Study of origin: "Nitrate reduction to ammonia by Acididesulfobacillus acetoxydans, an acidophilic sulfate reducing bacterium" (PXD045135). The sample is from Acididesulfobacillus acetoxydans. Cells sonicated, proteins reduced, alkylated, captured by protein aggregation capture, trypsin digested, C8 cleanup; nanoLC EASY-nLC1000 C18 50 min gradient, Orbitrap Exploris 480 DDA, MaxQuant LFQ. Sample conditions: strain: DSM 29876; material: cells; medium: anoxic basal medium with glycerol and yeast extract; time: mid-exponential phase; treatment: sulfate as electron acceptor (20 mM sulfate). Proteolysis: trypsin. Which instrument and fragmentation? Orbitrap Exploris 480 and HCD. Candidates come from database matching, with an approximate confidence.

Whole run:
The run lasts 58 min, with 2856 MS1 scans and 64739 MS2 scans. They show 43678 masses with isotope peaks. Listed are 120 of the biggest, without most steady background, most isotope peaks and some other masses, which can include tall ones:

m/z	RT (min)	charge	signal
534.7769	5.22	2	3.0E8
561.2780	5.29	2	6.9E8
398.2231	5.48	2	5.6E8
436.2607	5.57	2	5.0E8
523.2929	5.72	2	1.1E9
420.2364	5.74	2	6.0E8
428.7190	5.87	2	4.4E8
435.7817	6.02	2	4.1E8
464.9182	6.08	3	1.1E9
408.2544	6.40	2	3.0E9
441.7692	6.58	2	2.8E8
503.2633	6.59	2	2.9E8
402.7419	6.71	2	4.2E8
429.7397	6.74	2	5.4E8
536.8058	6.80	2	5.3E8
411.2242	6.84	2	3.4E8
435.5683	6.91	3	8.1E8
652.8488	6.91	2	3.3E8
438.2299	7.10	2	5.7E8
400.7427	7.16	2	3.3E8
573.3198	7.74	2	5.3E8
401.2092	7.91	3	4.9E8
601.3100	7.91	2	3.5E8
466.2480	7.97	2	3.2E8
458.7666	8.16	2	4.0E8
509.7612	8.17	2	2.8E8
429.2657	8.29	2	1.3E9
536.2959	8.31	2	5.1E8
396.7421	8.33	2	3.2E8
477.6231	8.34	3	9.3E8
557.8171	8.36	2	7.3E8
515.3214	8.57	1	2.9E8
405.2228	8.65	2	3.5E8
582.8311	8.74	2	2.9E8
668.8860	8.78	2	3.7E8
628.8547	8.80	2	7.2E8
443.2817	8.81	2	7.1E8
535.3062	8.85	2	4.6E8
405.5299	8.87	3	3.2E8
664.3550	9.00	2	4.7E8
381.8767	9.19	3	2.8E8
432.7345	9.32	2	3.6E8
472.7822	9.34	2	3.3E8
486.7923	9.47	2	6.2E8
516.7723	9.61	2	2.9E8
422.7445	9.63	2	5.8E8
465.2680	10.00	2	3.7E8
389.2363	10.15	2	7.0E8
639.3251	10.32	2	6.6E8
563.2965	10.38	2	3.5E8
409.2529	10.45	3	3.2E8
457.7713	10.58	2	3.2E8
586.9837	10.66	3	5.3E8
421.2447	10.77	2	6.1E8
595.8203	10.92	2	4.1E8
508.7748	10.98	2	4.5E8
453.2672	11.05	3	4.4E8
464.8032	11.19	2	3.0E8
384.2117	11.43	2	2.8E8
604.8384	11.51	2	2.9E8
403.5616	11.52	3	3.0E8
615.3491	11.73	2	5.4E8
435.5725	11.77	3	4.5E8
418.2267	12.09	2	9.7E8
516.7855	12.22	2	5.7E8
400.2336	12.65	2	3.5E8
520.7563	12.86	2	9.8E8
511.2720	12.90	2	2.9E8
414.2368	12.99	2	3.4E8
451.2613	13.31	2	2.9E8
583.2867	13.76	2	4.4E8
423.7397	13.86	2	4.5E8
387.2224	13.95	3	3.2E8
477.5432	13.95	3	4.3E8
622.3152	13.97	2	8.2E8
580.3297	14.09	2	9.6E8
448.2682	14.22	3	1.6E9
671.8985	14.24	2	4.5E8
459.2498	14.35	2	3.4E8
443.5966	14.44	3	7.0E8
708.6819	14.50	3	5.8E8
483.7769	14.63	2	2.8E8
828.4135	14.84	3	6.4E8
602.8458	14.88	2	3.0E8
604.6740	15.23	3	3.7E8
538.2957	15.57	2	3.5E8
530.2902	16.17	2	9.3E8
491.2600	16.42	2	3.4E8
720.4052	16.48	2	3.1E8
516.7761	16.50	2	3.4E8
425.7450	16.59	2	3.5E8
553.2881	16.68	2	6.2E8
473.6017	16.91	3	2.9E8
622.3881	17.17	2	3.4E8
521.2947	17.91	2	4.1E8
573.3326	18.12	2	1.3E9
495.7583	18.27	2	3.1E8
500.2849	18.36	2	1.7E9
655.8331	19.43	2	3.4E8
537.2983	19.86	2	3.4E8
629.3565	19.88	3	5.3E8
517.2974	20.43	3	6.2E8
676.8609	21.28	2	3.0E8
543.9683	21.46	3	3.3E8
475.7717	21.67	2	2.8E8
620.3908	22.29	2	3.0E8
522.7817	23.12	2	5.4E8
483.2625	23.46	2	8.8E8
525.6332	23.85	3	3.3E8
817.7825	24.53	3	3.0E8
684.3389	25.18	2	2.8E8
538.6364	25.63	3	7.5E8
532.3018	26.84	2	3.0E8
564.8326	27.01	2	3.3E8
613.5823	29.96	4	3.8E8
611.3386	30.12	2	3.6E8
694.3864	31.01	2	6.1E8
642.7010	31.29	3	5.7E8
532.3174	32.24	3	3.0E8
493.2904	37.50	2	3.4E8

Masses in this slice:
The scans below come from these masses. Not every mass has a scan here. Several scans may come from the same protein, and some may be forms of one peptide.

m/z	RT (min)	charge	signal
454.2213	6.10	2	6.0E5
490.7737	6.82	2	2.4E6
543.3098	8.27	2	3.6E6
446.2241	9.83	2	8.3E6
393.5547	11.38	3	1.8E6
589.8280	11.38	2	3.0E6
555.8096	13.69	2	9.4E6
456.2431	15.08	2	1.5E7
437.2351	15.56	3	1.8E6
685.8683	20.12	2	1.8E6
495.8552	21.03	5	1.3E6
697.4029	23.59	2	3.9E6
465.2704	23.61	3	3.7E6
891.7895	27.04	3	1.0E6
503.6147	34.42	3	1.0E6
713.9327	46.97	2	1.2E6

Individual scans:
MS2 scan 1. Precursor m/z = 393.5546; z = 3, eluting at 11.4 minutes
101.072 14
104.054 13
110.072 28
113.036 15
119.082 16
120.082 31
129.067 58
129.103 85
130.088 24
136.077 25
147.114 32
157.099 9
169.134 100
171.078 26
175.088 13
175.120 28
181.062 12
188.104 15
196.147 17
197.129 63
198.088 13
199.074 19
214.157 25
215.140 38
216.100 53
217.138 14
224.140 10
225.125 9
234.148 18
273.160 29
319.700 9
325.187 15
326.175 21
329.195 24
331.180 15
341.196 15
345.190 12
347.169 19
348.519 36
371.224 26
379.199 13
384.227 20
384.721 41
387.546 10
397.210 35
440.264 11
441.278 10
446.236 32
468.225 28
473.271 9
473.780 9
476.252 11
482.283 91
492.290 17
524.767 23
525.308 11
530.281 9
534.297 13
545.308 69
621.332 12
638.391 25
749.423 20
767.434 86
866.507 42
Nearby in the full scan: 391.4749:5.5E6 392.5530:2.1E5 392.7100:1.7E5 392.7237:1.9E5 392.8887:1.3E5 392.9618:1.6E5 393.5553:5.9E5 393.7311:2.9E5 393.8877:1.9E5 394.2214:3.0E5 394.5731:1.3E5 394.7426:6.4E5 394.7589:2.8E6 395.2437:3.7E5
ID: TNPVELKYSK [99%]
Interpreted peaks:
y1-H2O	129.10
y1-NH3	130.09
imm. Y	136.08
y1	147.11
a2	188.10
b2-H2O	198.09
b2-NH3	199.07
b2	216.10
y2	234.15
y5²⁺	319.70
internal-PVE	326.18
y3-H2O	379.20
y6²⁺	384.23
p-H2O³⁺	387.55
y3	397.21
y8²⁺	482.28
y4	525.31
internal-ELKY	534.30
y5	638.39
y6-H2O	749.42
y6	767.43
y7	866.51

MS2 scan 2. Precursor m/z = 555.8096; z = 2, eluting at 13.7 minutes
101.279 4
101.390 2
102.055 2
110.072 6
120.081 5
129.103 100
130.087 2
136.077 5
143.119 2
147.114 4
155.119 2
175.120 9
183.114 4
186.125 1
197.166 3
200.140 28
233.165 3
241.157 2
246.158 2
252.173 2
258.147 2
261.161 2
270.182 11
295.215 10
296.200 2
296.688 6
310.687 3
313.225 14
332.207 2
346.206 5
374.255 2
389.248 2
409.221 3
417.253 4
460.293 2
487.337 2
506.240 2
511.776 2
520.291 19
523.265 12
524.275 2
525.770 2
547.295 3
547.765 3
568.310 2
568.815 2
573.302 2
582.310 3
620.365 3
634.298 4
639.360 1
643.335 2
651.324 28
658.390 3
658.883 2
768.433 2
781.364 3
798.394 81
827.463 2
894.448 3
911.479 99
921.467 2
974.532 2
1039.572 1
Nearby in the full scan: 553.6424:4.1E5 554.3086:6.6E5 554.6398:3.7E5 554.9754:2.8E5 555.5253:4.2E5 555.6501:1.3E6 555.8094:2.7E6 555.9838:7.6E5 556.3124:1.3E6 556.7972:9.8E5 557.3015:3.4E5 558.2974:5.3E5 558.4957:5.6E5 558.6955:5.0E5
ID: AKLFQNYAR [99%]
Interpreted peaks:
imm. F	120.08
imm. Y	136.08
y1	175.12
b2-NH3	183.11
b2	200.14
internal-LF-CO	233.17
y2	246.16
internal-LF	261.16
b3-H2O	295.22
b3-NH3	296.20
b3	313.23
y3	409.22
b4	460.29
y4-NH3	506.24
y8-NH3²⁺	511.78
y8²⁺	520.29
y4	523.27
p-NH3²⁺	547.30
y5-NH3	634.30
y5	651.32
y6-NH3	781.36
y6	798.39
y7-NH3	894.45
y7	911.48
y8	1039.57

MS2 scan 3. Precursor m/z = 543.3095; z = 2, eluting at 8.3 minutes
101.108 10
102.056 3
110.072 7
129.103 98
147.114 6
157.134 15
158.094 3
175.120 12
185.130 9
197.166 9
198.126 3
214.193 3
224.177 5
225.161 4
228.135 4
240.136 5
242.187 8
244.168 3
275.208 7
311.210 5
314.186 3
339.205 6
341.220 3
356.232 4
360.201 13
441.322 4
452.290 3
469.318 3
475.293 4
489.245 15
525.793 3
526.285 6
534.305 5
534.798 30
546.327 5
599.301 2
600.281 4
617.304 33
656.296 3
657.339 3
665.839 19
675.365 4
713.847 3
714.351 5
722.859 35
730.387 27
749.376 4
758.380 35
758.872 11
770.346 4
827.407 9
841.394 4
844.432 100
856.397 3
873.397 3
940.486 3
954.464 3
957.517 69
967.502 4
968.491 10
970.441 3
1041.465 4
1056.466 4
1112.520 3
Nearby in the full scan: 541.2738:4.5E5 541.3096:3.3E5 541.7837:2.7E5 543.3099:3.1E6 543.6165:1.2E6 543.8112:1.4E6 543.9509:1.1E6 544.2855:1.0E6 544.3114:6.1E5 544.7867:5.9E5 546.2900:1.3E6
ID: KLNLQEGQR [99%]
Interpreted peaks:
a1	101.11
imm. E	102.06
y1-NH3	158.09
y1	175.12
a2	214.19
b2-H2O	224.18
b2-NH3	225.16
internal-LN	228.14
b2	242.19
b3-NH3	339.21
internal-LNL	341.22
b3	356.23
y3	360.20
a4	441.32
b4-NH3	452.29
b4	469.32
y4	489.25
p-H2O²⁺	534.31
p-NH3²⁺	534.80
y5-NH3	600.28
y5	617.30
y6	730.39
y7-NH3	827.41
y7	844.43
y8-NH3	940.49
y8	957.52

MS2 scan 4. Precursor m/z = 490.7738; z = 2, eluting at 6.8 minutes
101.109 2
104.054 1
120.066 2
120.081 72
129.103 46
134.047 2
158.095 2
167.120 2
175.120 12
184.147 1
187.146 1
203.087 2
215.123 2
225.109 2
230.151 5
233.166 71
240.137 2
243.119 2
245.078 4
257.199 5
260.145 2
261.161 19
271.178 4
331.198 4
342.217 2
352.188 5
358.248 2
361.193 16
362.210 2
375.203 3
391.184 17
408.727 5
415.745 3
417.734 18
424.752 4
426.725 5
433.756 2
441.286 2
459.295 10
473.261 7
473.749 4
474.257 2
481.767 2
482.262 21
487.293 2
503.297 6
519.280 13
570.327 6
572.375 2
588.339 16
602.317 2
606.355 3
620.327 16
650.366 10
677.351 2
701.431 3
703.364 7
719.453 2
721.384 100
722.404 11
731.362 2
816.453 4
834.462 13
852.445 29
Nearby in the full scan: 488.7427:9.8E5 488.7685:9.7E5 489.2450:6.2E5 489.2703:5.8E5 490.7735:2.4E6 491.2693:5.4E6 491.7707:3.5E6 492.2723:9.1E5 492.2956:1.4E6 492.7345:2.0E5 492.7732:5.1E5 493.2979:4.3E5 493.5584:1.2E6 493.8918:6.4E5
ID: KMAFKAER [99%]
Interpreted peaks:
a1	101.11
imm. M	104.05
imm. F	120.08
y1-NH3	158.10
y1	175.12
b2-NH3	243.12
b2	260.15
y3	375.20
y7²⁺	426.73
p-H2O²⁺	481.77
p-NH3²⁺	482.26
y4	503.30
b5-H2O	588.34
y5	650.37
y7	852.45

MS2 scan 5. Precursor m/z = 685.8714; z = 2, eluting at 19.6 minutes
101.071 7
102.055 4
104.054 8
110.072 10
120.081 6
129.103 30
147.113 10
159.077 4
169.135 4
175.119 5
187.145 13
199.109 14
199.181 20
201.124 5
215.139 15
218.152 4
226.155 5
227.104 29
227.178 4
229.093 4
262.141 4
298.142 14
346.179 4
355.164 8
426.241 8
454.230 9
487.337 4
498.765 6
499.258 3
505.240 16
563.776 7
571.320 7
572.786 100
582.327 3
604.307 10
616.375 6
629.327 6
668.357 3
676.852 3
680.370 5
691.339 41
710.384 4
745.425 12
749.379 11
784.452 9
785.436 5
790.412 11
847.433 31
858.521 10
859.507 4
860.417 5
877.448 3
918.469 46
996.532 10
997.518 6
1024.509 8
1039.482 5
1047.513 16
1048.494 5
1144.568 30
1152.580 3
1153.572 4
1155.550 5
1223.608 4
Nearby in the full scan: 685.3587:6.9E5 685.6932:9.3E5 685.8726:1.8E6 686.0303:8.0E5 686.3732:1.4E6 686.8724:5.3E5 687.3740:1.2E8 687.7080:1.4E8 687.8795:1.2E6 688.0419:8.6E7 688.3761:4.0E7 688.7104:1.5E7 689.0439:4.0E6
ID: LLPEAGVSVGESGR [99%]
Interpreted peaks:
imm. E	102.06
y1	175.12
internal-PE-CO	199.11
a2	199.18
internal-PE	227.10
b2	227.18
internal-PEA	298.14
y7²⁺	346.18
internal-PEAG	355.16
internal-PEAGV	454.23
y5	505.24
y12-H2O²⁺	563.78
y12²⁺	572.79
y6	604.31
y13²⁺	629.33
y7	691.34
y8	790.41
y9	847.43
y10	918.47
y11	1047.51
y12	1144.57

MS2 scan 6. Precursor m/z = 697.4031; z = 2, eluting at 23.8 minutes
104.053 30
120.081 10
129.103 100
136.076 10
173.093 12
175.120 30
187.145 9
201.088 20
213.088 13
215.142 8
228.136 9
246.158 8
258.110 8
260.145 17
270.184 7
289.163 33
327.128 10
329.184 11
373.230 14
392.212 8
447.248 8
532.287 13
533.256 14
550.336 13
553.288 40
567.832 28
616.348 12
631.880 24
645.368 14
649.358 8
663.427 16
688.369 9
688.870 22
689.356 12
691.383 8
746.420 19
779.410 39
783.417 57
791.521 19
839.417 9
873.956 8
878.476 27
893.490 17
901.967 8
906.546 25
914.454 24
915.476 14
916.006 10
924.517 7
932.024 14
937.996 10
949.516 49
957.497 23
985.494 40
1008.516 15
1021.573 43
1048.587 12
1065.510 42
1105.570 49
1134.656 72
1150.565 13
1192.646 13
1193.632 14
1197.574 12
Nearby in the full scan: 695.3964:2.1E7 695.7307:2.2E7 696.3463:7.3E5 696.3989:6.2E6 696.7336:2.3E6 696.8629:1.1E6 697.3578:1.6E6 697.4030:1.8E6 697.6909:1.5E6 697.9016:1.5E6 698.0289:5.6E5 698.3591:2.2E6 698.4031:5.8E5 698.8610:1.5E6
ID: MKLDDKLYLVR [99%]
Interpreted peaks:
imm. M	104.05
imm. Y	136.08
y1	175.12
b2	260.15
b3	373.23
y4	550.34
y9²⁺	567.83
y10²⁺	631.88
y5	663.43
y6	791.52
y7	906.55
y8	1021.57
y9	1134.66
Probable co-eluting peptide: GNRIAVGDMAPDFTLKDNR/3 at m/z 697.36, with y2 289.16, y4 532.29, y5 645.37, y6 746.42, b8 783.42, y7 893.49, b9 914.45, b10 985.49, y8 1008.52, y9 1105.57, b12 1197.57

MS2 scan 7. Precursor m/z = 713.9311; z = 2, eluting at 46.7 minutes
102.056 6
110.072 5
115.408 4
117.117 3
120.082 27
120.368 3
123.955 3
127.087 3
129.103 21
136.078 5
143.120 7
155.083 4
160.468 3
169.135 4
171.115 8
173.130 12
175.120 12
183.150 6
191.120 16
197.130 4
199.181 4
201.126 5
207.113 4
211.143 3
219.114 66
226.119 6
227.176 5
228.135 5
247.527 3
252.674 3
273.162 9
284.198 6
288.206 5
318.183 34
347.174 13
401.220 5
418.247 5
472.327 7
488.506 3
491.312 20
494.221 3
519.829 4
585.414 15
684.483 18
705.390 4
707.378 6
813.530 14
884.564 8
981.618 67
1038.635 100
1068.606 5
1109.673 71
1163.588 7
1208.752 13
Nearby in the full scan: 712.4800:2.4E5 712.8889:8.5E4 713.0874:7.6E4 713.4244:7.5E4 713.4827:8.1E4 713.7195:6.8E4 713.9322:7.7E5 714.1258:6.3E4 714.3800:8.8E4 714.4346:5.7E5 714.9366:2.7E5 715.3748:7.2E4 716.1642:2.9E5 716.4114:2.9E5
ID: FAVAGPAEVLALLR [99%]
Interpreted peaks:
imm. E	102.06
imm. F	120.08
internal-GP-CO	127.09
internal-AV-CO	143.12
internal-GP	155.08
internal-AV	171.12
y1	175.12
a2	191.12
internal-LL-CO	199.18
b2	219.11
internal-AGP	226.12
internal-LL	227.18
internal-VAG	228.14
internal-VLA	284.20
y2	288.21
b3	318.18
y4	472.33
y9²⁺	491.31
y10²⁺	519.83
y5	585.41
y6	684.48
y7	813.53
y8	884.56
y9	981.62
y10	1038.64
y11	1109.67
y12	1208.75

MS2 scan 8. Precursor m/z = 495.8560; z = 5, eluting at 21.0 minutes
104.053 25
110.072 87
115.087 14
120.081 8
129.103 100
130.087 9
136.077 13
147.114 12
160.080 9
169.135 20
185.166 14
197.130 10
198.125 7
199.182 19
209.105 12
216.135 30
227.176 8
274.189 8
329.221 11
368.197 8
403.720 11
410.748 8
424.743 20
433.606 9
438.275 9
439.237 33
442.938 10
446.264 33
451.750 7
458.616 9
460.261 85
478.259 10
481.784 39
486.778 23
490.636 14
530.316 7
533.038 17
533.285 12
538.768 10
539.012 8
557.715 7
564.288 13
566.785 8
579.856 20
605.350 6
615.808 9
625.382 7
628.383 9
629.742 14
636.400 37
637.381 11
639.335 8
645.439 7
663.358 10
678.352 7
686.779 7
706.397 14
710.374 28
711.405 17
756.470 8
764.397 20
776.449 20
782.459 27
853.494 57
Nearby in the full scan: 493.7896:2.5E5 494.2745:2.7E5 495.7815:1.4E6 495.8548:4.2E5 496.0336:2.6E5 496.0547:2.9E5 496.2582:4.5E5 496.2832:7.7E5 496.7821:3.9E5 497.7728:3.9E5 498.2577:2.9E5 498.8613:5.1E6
ID: MTNPVELKYSKDHDWAKVEGK [60%]
Interpreted peaks:
imm. M	104.05
imm. H	110.07
y1-H2O	129.10
y1-NH3	130.09
imm. Y	136.08
y1	147.11
b9²⁺	538.77
y14³⁺	564.29
y18³⁺	710.37

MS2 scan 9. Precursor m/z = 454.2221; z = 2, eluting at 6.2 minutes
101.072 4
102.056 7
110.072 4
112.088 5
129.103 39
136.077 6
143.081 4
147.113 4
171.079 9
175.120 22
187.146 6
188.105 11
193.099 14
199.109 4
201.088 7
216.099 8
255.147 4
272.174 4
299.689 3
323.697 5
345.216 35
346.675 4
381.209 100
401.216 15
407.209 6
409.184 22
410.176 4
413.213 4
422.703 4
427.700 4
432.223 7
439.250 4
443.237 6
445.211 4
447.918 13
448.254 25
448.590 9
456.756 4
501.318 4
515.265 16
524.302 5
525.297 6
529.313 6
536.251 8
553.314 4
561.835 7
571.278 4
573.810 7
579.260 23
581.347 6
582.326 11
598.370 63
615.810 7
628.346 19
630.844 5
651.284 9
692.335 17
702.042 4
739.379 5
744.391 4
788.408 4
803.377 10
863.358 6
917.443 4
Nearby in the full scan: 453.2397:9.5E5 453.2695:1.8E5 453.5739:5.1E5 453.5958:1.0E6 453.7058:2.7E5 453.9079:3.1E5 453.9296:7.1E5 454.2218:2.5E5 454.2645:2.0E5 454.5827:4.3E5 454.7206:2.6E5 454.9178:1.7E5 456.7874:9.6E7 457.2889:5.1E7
ID: NTLM(+15.99)QER [90%]
Interpreted peaks:
imm. Q	101.07
imm. E	102.06
imm. R-NH3	112.09
y1	175.12
a2	188.11
b2	216.10
y5²⁺	346.68
y3	432.22
p-H2O²⁺	445.21
y4	579.26
y5-CH4SO	628.35
y5	692.34

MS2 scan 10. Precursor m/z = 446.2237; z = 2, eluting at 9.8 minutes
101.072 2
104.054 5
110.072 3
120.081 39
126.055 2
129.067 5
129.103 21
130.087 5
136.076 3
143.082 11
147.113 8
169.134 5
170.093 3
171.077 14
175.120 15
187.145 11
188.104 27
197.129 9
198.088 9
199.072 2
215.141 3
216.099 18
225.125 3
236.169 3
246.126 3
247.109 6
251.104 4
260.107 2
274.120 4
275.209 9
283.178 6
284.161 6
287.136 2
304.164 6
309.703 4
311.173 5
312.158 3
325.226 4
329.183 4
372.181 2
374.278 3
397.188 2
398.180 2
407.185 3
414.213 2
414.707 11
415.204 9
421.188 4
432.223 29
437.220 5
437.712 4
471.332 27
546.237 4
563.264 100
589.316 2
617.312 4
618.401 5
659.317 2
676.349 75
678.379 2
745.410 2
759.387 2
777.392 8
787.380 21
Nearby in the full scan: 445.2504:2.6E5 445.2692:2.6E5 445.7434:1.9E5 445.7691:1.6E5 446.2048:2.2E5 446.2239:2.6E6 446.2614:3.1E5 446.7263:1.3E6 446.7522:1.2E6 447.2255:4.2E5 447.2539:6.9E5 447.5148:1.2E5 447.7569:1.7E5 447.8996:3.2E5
Against scan 9, the neutral mass is about 16.00 Da lighter. The peaks in common include scan 9's b2, y1 and y3. Moved by the same mass: that scan's y4 to 563.26, y5 to 676.35.
ID: NTLMQER [99%]
Interpreted peaks:
imm. Q	101.07
imm. M	104.05
y1	175.12
internal-TL-CO	187.15
a2	188.10
internal-TL-H2O	197.13
b2-H2O	198.09
b2-NH3	199.07
internal-TL	215.14
b2	216.10
internal-MQ	260.11
y2-NH3	287.14
y2	304.16
b3-H2O	311.17
b3-NH3	312.16
b3	329.18
y3-H2O	414.21
y3	432.22
p-H2O²⁺	437.22
p-NH3²⁺	437.71
y4-NH3	546.24
y4	563.26
y5-NH3	659.32
y5	676.35
y6-H2O	759.39
y6	777.39

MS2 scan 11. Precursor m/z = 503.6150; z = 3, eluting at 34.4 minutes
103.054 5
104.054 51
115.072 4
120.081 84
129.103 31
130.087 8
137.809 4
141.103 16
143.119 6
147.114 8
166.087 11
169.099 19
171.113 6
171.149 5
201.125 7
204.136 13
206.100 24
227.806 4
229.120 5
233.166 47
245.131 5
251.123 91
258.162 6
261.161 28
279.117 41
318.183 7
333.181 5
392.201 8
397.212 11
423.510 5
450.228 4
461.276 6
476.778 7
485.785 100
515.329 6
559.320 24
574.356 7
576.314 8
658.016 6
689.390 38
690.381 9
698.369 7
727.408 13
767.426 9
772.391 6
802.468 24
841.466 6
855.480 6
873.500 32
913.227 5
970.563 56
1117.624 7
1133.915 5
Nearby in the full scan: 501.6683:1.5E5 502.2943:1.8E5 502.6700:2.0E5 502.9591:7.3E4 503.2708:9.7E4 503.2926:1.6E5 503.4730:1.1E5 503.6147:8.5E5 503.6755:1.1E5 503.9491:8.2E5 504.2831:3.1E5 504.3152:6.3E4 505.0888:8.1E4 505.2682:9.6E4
ID: MFIFPAIDLKEGK [99%]
Interpreted peaks:
imm. M	104.05
imm. F	120.08
y1-H2O	129.10
y1-NH3	130.09
internal-PA-CO	141.10
y1	147.11
internal-PA	169.10
internal-ID-CO	201.13
y2	204.14
internal-ID	229.12
internal-FI-CO	233.17
internal-FP	245.13
a2	251.12
internal-FI	261.16
b2	279.12
y3	333.18
b3	392.20
internal-PAID	397.21
y4	461.28
y9-H2O²⁺	476.78
y9²⁺	485.79
y10²⁺	559.32
y5	574.36
y6	689.39
y7	802.47
y8-H2O	855.48
y8	873.50
y9	970.56
y10	1117.62

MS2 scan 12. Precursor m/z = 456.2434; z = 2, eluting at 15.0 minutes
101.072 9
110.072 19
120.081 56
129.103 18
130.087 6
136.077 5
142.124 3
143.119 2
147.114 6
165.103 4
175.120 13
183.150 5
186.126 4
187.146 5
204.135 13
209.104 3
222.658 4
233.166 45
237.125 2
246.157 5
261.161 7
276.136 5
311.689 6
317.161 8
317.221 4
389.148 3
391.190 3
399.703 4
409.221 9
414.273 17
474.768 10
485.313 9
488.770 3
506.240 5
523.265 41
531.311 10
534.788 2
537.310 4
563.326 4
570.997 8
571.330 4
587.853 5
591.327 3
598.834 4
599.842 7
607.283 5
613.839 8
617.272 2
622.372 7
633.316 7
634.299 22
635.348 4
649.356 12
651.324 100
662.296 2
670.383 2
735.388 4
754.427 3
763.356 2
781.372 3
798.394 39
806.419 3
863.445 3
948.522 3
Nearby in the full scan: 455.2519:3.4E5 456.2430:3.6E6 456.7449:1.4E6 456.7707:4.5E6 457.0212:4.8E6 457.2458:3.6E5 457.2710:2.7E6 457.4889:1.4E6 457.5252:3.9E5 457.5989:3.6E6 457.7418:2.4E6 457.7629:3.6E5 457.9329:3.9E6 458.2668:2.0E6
Against scan 2, the neutral mass is about 199.13 Da lighter. The peaks in common include scan 2's y1, y2, y3, y4, y5 and y6. Moved by the same mass: scan 2's b4 to 261.16 (b2 here).
ID: LFQNYAR [99%]
Interpreted peaks:
imm. Q	101.07
imm. F	120.08
imm. Y	136.08
y1	175.12
a2	233.17
y2	246.16
b2	261.16
internal-FQ	276.14
y6-NH3²⁺	391.19
y6²⁺	399.70
y3	409.22
y4-NH3	506.24
y4	523.27
y5-NH3	634.30
y5	651.32
y6-NH3	781.37
y6	798.39
Probable co-eluting peptide: ITYRADKAGIIHAPIGK/4 at m/z 456.77, with y1 147.11, y2 204.14, y3 317.22, y4 414.27, y5 485.31, y6 622.37

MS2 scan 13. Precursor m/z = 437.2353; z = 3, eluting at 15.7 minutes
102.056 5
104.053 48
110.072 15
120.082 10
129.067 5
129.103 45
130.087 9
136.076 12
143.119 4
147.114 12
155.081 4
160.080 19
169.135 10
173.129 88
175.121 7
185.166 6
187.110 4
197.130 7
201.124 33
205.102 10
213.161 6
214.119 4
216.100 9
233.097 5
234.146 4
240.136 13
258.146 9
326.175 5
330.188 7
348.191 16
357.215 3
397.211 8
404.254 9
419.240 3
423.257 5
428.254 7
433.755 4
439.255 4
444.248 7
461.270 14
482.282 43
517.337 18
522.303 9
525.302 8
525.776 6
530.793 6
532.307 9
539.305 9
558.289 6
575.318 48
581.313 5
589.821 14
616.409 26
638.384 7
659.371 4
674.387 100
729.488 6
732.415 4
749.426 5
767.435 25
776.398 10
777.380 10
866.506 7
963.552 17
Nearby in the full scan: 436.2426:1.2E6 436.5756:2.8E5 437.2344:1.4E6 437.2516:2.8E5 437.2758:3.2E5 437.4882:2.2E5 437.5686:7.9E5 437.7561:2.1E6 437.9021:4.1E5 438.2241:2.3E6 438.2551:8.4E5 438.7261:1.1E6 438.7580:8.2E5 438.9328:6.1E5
Relative to scan 1, the neutral mass is about 131.04 Da heavier. The peaks in common include that scan's y1, y2, y3, y4, y5, y6, y7 and y8²⁺.
ID: MTNPVELKYSK [99%]
Interpreted peaks:
imm. E	102.06
imm. M	104.05
y1-H2O	129.10
y1-NH3	130.09
imm. Y	136.08
y1	147.11
a2	205.10
b2	233.10
y2	234.15
internal-PVE	326.18
y3	397.21
y7²⁺	433.76
internal-PVEL	439.26
y8²⁺	482.28
y4	525.30
y9-NH3²⁺	530.79
y9²⁺	539.31
y10-NH3²⁺	581.31
y10²⁺	589.82
y5	638.38
y6-H2O	749.43
y6	767.44
y7	866.51
y8	963.55
Probable co-eluting peptide: GSIVIGTVK/2 at m/z 437.28, with b3 258.15, b4 357.22, y4 404.25, y5 517.34, y6 616.41, y7 729.49

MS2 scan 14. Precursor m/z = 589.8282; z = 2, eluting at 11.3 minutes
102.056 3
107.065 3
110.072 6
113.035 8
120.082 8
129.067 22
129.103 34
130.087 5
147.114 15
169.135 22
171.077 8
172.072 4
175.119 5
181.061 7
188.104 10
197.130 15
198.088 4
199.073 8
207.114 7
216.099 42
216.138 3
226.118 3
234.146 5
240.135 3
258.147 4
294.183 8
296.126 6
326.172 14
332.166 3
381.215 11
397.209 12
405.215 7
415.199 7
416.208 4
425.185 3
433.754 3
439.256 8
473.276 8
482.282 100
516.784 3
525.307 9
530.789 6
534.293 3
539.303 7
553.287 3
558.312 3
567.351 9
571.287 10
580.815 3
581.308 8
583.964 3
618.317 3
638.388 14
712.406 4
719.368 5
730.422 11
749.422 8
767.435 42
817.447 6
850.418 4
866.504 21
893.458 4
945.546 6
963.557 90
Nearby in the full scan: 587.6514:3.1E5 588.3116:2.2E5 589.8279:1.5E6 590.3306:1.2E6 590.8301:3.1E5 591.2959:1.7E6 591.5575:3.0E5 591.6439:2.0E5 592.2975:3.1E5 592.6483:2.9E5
Same neutral mass as scan 1, at another charge and at about the same time. The peaks in common include scan 1's y1, y2, y3, y4, y5, y6, y7 and y8²⁺.
ID: TNPVELKYSK [99%]
Interpreted peaks:
imm. E	102.06
y1-H2O	129.10
y1-NH3	130.09
y1	147.11
internal-PV-CO	169.14
a2	188.10
internal-PV	197.13
b2-H2O	198.09
b2-NH3	199.07
b2	216.10
y2-H2O	216.14
y2	234.15
b3-NH3	296.13
internal-PVE	326.17
y3	397.21
y7²⁺	433.75
internal-PVEL	439.26
y8-H2O²⁺	473.28
y8²⁺	482.28
y4	525.31
y9-NH3²⁺	530.79
internal-ELKY	534.29
y9²⁺	539.30
internal-PVELK	567.35
p-NH3²⁺	581.31
y5	638.39
internal-PVELKY	730.42
y6-H2O	749.42
y6	767.44
y7	866.50
y8-H2O	945.55
y8	963.56

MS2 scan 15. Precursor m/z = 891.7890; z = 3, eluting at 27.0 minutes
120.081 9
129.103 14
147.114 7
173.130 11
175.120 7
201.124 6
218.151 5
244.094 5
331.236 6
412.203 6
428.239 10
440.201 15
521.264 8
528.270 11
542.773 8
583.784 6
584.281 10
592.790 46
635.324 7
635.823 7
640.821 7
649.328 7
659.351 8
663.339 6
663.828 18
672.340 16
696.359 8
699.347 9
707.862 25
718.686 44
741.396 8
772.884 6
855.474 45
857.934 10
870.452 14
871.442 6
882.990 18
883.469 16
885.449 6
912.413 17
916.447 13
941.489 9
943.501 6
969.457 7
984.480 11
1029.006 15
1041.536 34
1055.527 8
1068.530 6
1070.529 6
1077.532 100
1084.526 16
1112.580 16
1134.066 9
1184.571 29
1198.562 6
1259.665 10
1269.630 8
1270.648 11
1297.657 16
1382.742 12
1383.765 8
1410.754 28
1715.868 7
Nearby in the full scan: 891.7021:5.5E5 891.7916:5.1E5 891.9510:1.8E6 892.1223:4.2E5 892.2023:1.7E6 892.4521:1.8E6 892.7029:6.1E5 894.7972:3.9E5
ID: QGATHLHVVDLDGAFAGEPVNDAAIR [90%]
Interpreted peaks:
imm. F	120.08
y1	175.12
internal-DGA	244.09
y8²⁺	428.24
y10²⁺	521.26
b12-NH3²⁺	635.32
b12-NH3²⁺ isotope	635.82
y6	659.35
b13-H2O²⁺	663.34
b13-NH3²⁺	663.83
b13²⁺	672.34
b14-NH3²⁺	699.35
b14²⁺	707.86
y7-NH3	741.40
b15-NH3²⁺	772.88
y8	855.47
b9	943.50
y10	1041.54
y11	1112.58
b24-H2O²⁺	1184.57
b12-NH3	1269.63
Probable co-eluting peptide: TVNNRGVEANEILPPNMPGYKANPAGYSYDLAK/4 at m/z 891.70, with y1 147.11, b2 201.12, y2 218.15, y3 331.24, y6 696.36, b8 870.45, y8 916.45, b9 941.49, b10 1055.53, b12 1297.66

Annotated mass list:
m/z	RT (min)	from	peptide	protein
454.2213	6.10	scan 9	NTLM(+15.99)QER	Alpha,alpha-trehalose-phosphate synthase [UDP-forming] A (A0A8S0Y270)
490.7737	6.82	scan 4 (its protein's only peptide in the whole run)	KMAFKAER	3-aminobutyryl-CoA ammonia lyase (A0A8S0W826) (rests on one peptide)
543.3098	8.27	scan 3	KLNLQEGQR	Cyclopropane-fatty-acyl-phospholipid synthase (A0A8S0VX35)
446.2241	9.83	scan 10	NTLMQER	Alpha,alpha-trehalose-phosphate synthase [UDP-forming] A (A0A8S0Y270)
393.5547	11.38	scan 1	TNPVELKYSK	gcvH
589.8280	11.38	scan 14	TNPVELKYSK	gcvH
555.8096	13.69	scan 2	AKLFQNYAR	Alpha,alpha-trehalose-phosphate synthase [UDP-forming] A (A0A8S0Y270)
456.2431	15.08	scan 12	LFQNYAR	Alpha,alpha-trehalose-phosphate synthase [UDP-forming] A (A0A8S0Y270)
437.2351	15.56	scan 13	MTNPVELKYSK	gcvH
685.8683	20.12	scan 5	LLPEAGVSVGESGR	Alpha,alpha-trehalose-phosphate synthase [UDP-forming] A (A0A8S0Y270)
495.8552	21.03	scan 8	MTNPVELKYSKDHDWAKVEGK (uncertain)	gcvH, if the peptide is right
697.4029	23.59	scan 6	MKLDDKLYLVR	Ferredoxin-like protein (A0A8S0WPF0)
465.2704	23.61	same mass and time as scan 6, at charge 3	MKLDDKLYLVR	Ferredoxin-like protein (A0A8S0WPF0)
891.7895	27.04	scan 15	QGATHLHVVDLDGAFAGEPVNDAAIR	hisA
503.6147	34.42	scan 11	MFIFPAIDLKEGK	hisA
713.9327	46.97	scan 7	FAVAGPAEVLALLR	Alpha,alpha-trehalose-phosphate synthase [UDP-forming] A (A0A8S0Y270)

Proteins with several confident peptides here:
- Scans 1, 13 and 14: 2 peptides of Glycine cleavage system H protein (gcvH, A0A8S0VYB5). These scans cover residues 1-11 of its 129 residues. Scan 8 may belong here too.
- Scans 2, 5, 7, 9, 10 and 12: 5 peptides of Alpha,alpha-trehalose-phosphate synthase [UDP-forming] A (DEACI_1038, A0A8S0Y270). These scans cover residues 445-451, 468-481, 501-509 and 729-742 of its 765 residues.
- Scans 11 and 15: 2 peptides of 1-(5-phosphoribosyl)-5-[(5-phosphoribosylamino)methylideneamino] imidazole-4-carboxamide isomerase (hisA, A0A8S0XCF9). These scans cover residues 1-13 and 42-67 of its 243 residues.